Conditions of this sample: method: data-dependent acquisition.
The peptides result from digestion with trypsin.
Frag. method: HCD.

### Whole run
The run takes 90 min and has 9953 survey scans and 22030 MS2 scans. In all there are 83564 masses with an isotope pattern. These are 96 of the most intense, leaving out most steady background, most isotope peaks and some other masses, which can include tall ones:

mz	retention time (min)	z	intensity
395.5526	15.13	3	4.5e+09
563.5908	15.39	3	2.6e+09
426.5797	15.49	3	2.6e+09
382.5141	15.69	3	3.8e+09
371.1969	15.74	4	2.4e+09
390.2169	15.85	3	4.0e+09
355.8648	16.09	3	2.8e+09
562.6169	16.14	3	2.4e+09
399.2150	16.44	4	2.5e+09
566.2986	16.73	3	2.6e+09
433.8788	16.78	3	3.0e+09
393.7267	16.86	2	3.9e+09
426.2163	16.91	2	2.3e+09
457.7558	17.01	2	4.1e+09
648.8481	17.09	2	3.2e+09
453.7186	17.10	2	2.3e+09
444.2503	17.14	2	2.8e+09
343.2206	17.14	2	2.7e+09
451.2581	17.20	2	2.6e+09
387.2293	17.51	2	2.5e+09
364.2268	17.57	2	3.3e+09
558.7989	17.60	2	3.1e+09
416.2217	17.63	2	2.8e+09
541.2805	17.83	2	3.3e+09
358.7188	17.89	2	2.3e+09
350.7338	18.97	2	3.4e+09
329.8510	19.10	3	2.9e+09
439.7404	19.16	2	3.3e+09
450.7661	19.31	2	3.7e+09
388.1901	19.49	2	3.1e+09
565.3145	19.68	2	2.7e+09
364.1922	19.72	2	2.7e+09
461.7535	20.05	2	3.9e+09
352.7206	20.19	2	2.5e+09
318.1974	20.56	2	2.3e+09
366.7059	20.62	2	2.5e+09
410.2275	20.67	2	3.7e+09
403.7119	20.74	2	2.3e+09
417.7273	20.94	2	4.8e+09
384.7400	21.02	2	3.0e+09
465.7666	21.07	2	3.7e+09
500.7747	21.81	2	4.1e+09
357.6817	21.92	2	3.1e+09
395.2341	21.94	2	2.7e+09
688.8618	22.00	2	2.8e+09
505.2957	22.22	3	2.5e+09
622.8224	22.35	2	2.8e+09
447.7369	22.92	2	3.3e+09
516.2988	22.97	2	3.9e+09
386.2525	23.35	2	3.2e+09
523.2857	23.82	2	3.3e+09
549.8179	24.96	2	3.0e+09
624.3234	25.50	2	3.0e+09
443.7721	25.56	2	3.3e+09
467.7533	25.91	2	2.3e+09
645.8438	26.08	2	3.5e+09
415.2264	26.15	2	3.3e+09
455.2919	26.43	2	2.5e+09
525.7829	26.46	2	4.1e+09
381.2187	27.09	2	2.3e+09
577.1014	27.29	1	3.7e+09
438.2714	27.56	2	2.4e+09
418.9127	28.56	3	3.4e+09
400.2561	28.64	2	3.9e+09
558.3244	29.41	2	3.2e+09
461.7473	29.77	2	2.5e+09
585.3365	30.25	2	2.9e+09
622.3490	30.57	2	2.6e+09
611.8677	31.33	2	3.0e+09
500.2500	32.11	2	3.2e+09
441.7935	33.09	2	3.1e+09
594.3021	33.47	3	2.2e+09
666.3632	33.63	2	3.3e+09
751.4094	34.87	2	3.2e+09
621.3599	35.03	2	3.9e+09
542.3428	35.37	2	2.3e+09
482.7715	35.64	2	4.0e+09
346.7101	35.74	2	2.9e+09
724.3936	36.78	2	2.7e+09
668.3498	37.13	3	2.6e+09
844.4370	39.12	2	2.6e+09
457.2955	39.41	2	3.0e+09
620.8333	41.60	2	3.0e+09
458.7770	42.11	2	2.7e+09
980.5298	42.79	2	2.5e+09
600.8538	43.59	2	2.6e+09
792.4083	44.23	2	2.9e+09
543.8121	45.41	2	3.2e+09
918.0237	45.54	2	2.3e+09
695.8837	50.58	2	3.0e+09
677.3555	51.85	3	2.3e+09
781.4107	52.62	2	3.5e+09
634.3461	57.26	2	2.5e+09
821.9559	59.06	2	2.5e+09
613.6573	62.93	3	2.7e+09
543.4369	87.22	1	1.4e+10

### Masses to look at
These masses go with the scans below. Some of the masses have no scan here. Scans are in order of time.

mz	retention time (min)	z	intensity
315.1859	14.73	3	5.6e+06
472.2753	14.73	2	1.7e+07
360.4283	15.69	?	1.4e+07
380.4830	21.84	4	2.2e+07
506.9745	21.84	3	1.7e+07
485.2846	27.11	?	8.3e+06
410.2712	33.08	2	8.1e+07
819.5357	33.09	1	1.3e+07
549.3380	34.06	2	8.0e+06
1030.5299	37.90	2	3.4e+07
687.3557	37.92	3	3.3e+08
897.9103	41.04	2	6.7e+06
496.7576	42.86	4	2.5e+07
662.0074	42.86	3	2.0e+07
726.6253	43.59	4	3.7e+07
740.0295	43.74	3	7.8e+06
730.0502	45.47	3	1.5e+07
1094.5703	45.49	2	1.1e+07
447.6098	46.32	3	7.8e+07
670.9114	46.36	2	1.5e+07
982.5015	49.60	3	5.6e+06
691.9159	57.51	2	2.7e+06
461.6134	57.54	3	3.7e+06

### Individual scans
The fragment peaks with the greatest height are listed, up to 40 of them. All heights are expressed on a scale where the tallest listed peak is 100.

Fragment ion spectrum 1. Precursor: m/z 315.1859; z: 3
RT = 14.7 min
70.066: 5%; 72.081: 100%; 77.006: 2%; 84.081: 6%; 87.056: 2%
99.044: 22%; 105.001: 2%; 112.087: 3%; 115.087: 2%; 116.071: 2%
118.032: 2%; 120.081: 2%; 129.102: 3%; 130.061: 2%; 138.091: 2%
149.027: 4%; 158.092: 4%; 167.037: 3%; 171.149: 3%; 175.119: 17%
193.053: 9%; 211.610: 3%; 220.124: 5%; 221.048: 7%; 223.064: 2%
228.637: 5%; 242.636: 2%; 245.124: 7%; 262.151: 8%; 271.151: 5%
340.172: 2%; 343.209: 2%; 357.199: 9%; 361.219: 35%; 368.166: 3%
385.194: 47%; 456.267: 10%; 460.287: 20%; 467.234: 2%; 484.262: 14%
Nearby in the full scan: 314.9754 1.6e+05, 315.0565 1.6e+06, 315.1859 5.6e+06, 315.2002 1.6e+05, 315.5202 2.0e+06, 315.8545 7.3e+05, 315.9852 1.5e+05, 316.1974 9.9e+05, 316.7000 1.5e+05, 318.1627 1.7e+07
Possible sequences:
1) RNNVVVSR: confident, 99%
Ions assigned: y1 at 175.119; y2 at 262.151; y3 at 361.219; y4 at 460.287; b2 at 271.151; b3 at 385.194; b4 at 484.262; b4^2 at 242.636; y1-17 at 158.092; y2-17 at 245.124; y3-18 at 343.209; b3-17 at 368.166; b4-17 at 467.234; a3 at 357.199; a4 at 456.267; imm. V at 72.081; imm. N at 87.056; imm. R-17 at 112.087

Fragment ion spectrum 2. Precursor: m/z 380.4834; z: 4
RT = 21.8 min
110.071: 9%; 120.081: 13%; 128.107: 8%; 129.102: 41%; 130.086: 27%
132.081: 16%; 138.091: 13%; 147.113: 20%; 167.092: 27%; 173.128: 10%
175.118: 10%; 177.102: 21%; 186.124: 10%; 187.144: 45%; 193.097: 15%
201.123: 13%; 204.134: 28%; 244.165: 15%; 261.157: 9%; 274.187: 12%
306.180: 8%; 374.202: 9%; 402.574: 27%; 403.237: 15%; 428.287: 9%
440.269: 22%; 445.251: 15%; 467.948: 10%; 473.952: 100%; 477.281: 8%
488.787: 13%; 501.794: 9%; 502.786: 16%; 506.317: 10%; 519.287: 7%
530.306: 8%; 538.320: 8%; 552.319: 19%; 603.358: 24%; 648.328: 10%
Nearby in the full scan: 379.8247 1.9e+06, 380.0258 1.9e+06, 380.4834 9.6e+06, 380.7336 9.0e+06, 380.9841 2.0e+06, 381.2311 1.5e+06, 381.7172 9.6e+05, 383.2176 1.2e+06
Possible sequences:
1) VTIH[Carbamidomethyl]TARPGIVIGK: fairly confident, 85%
2) [Carbamidomethyl]-VTIHTARPGIVIGK: doubtful, 5%
The peaks do not settle the modification site.
Ions assigned (first sequence): y1 at 147.113; y2 at 204.134; y10^2 at 506.317; y11^2 at 603.358; y11^3 at 402.574; y12^3 at 440.269; y13^3 at 473.952; b2 at 201.123; b10^2 at 552.319; y1-18 at 129.102; y1-17 at 130.086; y2-18 at 186.124; a2 at 173.128; imm. H at 110.071

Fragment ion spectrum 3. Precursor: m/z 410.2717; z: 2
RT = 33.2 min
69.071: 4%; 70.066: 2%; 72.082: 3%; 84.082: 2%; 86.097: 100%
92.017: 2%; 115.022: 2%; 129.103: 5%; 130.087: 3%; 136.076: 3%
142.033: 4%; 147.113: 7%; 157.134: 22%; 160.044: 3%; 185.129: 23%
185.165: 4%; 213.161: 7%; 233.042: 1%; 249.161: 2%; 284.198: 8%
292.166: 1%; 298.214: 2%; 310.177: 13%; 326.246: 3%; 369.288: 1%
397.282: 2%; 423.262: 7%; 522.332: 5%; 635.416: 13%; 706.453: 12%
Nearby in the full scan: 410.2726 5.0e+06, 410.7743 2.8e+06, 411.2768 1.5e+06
Possible sequences:
1) IALVLYK: confident, 99%
Ions assigned: y1 at 147.113; y2 at 310.177; y3 at 423.262; y4 at 522.332; y5 at 635.416; y6 at 706.453; b2 at 185.129; b3 at 298.214; b4 at 397.282; y1-18 at 129.103; y1-17 at 130.087; y2-18 at 292.166; a2 at 157.134; a4 at 369.288; int. LV-28 at 185.165; int. LV at 213.161; int. ALV at 284.198; int. LVL at 326.246; imm. V at 72.082; imm. K-17 at 84.082; imm. L/I at 86.097; imm. Y at 136.076

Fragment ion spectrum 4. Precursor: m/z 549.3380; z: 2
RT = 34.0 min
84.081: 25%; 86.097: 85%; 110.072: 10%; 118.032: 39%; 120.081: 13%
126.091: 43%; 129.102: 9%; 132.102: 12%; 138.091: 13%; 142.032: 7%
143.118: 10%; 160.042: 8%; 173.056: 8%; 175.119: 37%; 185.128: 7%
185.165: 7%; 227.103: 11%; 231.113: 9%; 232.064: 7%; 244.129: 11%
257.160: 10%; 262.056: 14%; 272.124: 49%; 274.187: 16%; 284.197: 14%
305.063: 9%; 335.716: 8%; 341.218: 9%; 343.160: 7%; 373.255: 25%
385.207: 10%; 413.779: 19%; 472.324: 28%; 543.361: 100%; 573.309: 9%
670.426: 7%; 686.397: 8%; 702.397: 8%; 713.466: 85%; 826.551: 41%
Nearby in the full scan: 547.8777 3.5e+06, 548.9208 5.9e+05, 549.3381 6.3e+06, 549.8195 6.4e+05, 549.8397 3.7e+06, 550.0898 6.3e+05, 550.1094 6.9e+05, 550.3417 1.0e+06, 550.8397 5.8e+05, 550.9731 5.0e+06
Possible sequences:
1) GDVLK[Acetyl]AVVVR: fairly confident, 90%
Ions assigned: y1 at 175.119; y2 at 274.187; y3 at 373.255; y4 at 472.324; y5 at 543.361; y6 at 713.466; y7 at 826.551; y7^2 at 413.779; b2 at 173.056; b3 at 272.124; b4 at 385.207; y2-17 at 257.160; a3 at 244.129; int. LK[Acetyl] at 284.197; int. K[Acetyl]AV at 341.218; imm. L/I at 86.097; imm. K(ac)-17 at 126.091; imm. K(ac) at 143.118

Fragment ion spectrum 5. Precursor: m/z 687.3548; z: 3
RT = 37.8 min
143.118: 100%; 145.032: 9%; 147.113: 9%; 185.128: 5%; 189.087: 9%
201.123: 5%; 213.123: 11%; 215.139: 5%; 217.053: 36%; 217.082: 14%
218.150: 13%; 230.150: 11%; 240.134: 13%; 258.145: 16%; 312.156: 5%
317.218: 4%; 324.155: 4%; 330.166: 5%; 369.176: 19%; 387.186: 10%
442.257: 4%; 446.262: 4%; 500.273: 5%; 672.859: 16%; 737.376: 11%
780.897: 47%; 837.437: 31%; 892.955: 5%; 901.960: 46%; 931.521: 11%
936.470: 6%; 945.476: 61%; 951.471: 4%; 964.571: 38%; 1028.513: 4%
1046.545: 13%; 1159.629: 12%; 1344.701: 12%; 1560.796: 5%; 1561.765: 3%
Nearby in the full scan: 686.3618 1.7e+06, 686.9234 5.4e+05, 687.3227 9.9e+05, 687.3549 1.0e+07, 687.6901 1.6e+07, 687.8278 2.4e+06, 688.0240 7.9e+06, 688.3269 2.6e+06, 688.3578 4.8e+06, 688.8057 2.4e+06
Possible sequences:
1) [Carbamidomethyl]-ISELSEGQIDTLRDEVAK: fairly confident, 85%
Ions assigned: y1 at 147.113; y2 at 218.150; y3 at 317.218; y4 at 446.262; y8 at 931.521; y9 at 1046.545; y10 at 1159.629; y12 at 1344.701; y12^2 at 672.859; y13^2 at 737.376; y14 at 1560.796; y14^2 at 780.897; y15^2 at 837.437; y16^2 at 901.960; y17^2 at 945.476; b2 at 258.145; b3 at 387.186; b4 at 500.273; y2-17 at 201.123; y16-18^2 at 892.955; y17-18^2 at 936.470; b2-18 at 240.134; b3-18 at 369.176; a1 at 143.118; a2 at 230.150; int. SE-28 at 189.087; int. TL at 215.139; int. SE at 217.082; int. SEL-18 at 312.156; int. SEL at 330.166

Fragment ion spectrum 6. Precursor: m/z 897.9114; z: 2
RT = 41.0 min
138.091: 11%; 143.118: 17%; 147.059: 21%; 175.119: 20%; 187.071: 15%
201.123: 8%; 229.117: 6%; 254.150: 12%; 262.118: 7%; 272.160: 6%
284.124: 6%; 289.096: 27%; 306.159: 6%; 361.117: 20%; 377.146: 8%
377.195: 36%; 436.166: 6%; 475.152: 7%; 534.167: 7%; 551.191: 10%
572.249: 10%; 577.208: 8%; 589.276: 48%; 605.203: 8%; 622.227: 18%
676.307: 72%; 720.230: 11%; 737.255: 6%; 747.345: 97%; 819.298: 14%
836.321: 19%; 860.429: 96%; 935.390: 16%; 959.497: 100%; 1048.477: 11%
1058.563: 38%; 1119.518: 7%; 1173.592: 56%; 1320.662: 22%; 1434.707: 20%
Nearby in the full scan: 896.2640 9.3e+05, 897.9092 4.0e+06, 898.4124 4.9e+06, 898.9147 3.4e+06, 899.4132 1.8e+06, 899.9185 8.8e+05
Possible sequences: not identified

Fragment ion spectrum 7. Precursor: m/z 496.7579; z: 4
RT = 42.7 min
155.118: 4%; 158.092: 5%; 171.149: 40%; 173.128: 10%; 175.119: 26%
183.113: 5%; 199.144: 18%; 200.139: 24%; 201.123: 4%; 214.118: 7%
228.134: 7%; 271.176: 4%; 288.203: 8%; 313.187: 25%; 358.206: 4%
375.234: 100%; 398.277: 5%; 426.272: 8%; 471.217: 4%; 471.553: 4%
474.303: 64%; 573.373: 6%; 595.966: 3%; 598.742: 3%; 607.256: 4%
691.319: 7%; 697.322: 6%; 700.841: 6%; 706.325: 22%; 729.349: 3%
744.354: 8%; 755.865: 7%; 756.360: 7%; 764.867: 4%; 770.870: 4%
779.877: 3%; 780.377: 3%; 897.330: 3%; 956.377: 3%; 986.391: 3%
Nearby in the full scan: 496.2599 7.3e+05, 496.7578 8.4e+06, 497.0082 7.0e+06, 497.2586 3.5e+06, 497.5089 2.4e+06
Possible sequences:
1) VVNIASYQVSPNDVVSIR plus an aluminium ion in place of three protons (+23.958 Da), site not determined: fairly confident, 90%
Ions assigned: y1 at 175.119; y2 at 288.203; y3 at 375.234; y4 at 474.303; y5 at 573.373; y12^2 at 700.841; y13^2 at 744.354; y14^2 at 779.877; b2 at 199.144; b3 at 313.187; b4 at 426.272; y1-17 at 158.092; y2-17 at 271.176; y3-17 at 358.206; y14-18^2 at 770.870; a2 at 171.149; a4 at 398.277; int. SI-28 at 173.128; int. SI-18 at 183.113; int. NI-28 at 200.139; int. SI at 201.123; int. VN at 214.118; int. NI at 228.134; y14^2 isotope at 780.377

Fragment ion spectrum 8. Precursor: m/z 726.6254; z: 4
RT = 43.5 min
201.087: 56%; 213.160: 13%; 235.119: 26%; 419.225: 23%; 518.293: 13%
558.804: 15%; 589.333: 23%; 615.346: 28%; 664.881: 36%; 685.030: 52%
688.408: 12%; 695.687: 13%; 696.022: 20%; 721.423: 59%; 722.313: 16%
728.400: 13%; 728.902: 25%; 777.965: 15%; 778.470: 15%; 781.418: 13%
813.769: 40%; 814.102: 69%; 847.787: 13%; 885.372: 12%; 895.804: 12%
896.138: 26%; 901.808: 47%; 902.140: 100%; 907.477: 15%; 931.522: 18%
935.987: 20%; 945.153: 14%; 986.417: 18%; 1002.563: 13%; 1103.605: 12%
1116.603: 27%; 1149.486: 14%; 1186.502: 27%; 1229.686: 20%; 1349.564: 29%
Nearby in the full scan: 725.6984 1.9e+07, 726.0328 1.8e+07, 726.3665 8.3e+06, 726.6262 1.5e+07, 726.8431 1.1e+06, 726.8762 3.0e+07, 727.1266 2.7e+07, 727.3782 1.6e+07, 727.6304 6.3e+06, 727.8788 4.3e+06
Possible sequences:
1) AEYTPHVDTGDYIIVLNADKVAVTGNK: confident, 99%
Ions assigned: y4 at 419.225; y5 at 518.293; y6 at 589.333; y9 at 931.522; y10 at 1002.563; y11 at 1116.603; y11^2 at 558.804; y12 at 1229.686; y12^2 at 615.346; y13^2 at 664.881; y14^2 at 721.423; y15^2 at 777.965; y22^3 at 781.418; y23^3 at 813.769; y25^3 at 901.808; b2 at 201.087; b11 at 1186.502; b12 at 1349.564; int. IV at 213.160; int. PH at 235.119; y15^2 isotope at 778.470; y23^3 isotope at 814.102; y25^3 isotope at 902.140

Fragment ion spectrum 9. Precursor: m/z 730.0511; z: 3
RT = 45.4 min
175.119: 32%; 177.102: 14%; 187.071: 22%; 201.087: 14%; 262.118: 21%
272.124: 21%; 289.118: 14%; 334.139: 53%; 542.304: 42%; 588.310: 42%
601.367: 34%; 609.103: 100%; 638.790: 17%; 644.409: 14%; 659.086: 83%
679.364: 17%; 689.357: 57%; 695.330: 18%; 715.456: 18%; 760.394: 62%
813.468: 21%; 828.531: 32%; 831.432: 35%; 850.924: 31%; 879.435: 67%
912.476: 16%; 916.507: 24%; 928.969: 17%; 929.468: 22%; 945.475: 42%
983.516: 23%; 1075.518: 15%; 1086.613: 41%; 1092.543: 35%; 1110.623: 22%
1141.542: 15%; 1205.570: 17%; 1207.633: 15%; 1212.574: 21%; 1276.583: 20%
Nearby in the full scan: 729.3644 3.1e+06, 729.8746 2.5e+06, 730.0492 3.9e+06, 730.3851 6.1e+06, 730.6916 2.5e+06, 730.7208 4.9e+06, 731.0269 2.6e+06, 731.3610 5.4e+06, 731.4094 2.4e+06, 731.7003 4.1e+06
Possible sequences:
1) EAAIQVSNVAIFNAATGK[Acetyl]ADR: fairly confident, 90%
Ions assigned: y1 at 175.119; y5 at 588.310; y6 at 689.357; y7 at 760.394; y8 at 831.432; y9 at 945.475; y10 at 1092.543; b2 at 201.087; b3 at 272.124; b9 at 912.476; b10 at 983.516; y10-17 at 1075.518; y13-18^2 at 679.364

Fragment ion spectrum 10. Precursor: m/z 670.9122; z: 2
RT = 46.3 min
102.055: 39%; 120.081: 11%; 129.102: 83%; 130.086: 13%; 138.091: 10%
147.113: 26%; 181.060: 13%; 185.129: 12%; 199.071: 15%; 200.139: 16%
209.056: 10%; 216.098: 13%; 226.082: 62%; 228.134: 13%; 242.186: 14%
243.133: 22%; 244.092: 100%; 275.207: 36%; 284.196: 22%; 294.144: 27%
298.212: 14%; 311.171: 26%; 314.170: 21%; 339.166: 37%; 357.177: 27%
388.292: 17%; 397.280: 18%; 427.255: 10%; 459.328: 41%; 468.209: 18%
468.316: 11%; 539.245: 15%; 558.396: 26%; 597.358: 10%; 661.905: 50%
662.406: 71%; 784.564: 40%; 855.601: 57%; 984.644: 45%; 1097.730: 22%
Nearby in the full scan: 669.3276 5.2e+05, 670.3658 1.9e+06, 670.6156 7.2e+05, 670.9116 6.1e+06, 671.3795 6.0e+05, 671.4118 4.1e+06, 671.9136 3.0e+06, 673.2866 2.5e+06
Possible sequences:
1) ENLEALLVALKK: confident, 99%
Ions assigned: y1 at 147.113; y2 at 275.207; y3 at 388.292; y4 at 459.328; y5 at 558.396; y7 at 784.564; y8 at 855.601; y9 at 984.644; y10 at 1097.730; b2 at 244.092; b3 at 357.177; y1-18 at 129.102; y1-17 at 130.086; b2-18 at 226.082; b3-18 at 339.166; b4-18 at 468.209; b5-18 at 539.245; a1 at 102.055; a2 at 216.098; precursor-18^2 at 661.905; int. AL at 185.129; int. NL-28 at 200.139; int. NL at 228.134; int. LK at 242.186; int. LE at 243.133; int. LVA at 284.196; int. ALL at 298.212; int. LEA at 314.170; int. ALLV at 397.280; int. LEAL at 427.255; precursor-18^2 isotope at 662.406

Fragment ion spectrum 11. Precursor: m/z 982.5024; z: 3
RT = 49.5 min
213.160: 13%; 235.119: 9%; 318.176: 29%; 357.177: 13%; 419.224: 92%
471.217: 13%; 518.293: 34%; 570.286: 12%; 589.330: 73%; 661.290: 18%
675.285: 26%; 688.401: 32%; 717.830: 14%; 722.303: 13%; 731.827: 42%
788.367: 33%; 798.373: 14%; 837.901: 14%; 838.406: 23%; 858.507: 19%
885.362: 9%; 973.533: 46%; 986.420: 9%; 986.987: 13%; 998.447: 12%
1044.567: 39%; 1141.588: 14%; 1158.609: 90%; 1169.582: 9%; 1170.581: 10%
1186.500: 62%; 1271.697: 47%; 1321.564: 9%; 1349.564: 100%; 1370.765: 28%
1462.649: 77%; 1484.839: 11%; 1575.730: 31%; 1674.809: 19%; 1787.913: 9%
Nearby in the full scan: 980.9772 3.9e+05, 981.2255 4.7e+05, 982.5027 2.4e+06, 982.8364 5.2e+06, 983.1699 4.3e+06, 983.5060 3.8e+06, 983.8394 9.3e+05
Relative to scan 8, this peptide measures about 42.01 Da heavier. Shared peaks include that scan's b11, b12, y4, y5 and y6. Moved by the same mass: scan 8's y9 to 973.533, y10 to 1044.567, y11 to 1158.609, y12 to 1271.697.
Possible sequences:
1) AEYTPHVDTGDYIIVLNADK[Acetyl]VAVTGNK: fairly confident, 90%
Ions assigned: y3 at 318.176; y4 at 419.224; y5 at 518.293; y6 at 589.330; y7 at 688.401; y8 at 858.507; y9 at 973.533; y10 at 1044.567; y11 at 1158.609; y12 at 1271.697; y13 at 1370.765; b7 at 798.373; b11 at 1186.500; b12 at 1349.564; b12^2 at 675.285; b13 at 1462.649; b13^2 at 731.827; b14 at 1575.730; b14^2 at 788.367; b15 at 1674.809; b15^2 at 837.901; b18^2 at 986.987; y11-17 at 1141.588; b21-17^2 at 1170.581; a12 at 1321.564; int. IV at 213.160; int. PH at 235.119; int. ADK[Acetyl] at 357.177; int. NADK[Acetyl] at 471.217; b15^2 isotope at 838.406

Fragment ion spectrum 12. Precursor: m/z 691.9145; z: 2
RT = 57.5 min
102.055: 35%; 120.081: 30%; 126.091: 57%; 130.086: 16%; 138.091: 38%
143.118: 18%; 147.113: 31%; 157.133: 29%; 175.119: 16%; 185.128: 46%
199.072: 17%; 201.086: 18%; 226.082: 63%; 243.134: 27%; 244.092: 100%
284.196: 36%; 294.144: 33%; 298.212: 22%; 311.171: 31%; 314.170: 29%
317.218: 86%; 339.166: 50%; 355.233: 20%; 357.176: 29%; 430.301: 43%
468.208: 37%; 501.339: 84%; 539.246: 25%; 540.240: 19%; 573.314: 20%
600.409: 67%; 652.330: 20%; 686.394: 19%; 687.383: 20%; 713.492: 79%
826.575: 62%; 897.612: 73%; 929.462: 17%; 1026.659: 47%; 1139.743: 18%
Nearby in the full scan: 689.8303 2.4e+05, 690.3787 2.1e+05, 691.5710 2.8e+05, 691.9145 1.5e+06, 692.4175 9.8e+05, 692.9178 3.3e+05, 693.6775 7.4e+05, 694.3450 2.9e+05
Relative to scan 10, the neutral mass is about 42.00 Da heavier. Recurring here: scan 10's b2, b3 and y1. Moved by the same mass: that scan's y2 to 317.218, y3 to 430.301, y4 to 501.339, y5 to 600.409, y7 to 826.575.
Possible sequences:
1) ENLEALLVALK[Acetyl]K: fairly confident, 90%
Ions assigned: y1 at 147.113; y2 at 317.218; y3 at 430.301; y4 at 501.339; y5 at 600.409; y6 at 713.492; y7 at 826.575; y8 at 897.612; y9 at 1026.659; y10 at 1139.743; b2 at 244.092; b3 at 357.176; y1-17 at 130.086; b2-18 at 226.082; b3-18 at 339.166; b4-18 at 468.208; b5-18 at 539.246; b6-18 at 652.330; a1 at 102.055; int. AL-28 at 157.133; int. AL at 185.128; int. EA at 201.086; int. LE at 243.134; int. LK[Acetyl] at 284.196; int. ALL at 298.212; int. LEA at 314.170; int. ALK[Acetyl] at 355.233; imm. K(ac)-17 at 126.091; imm. K(ac) at 143.118

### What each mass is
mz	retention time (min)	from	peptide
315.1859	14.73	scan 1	RNNVVVSR
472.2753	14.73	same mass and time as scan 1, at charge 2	RNNVVVSR
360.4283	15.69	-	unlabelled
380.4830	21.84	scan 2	VTIH[Carbamidomethyl]TARPGIVIGK (site uncertain)
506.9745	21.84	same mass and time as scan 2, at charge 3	VTIH[Carbamidomethyl]TARPGIVIGK (site uncertain)
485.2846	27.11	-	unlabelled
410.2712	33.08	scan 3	IALVLYK
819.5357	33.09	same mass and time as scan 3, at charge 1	IALVLYK
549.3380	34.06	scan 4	GDVLK[Acetyl]AVVVR
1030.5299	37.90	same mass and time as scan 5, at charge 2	[Carbamidomethyl]-ISELSEGQIDTLRDEVAK
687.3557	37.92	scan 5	[Carbamidomethyl]-ISELSEGQIDTLRDEVAK
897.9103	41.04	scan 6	unlabelled
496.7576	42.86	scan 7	VVNIASYQVSPNDVVSIR plus an aluminium ion in place of three protons (+23.958 Da), site not determined
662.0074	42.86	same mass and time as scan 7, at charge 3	VVNIASYQVSPNDVVSIR and an aluminium ion in place of three protons (+23.958 Da), position not fixed by the fragments
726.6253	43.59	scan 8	AEYTPHVDTGDYIIVLNADKVAVTGNK
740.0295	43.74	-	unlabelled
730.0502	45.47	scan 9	EAAIQVSNVAIFNAATGK[Acetyl]ADR
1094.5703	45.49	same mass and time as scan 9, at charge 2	EAAIQVSNVAIFNAATGK[Acetyl]ADR
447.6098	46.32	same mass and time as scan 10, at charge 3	ENLEALLVALKK
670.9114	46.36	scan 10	ENLEALLVALKK
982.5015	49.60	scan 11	AEYTPHVDTGDYIIVLNADK[Acetyl]VAVTGNK
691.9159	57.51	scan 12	ENLEALLVALK[Acetyl]K
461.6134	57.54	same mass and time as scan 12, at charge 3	ENLEALLVALK[Acetyl]K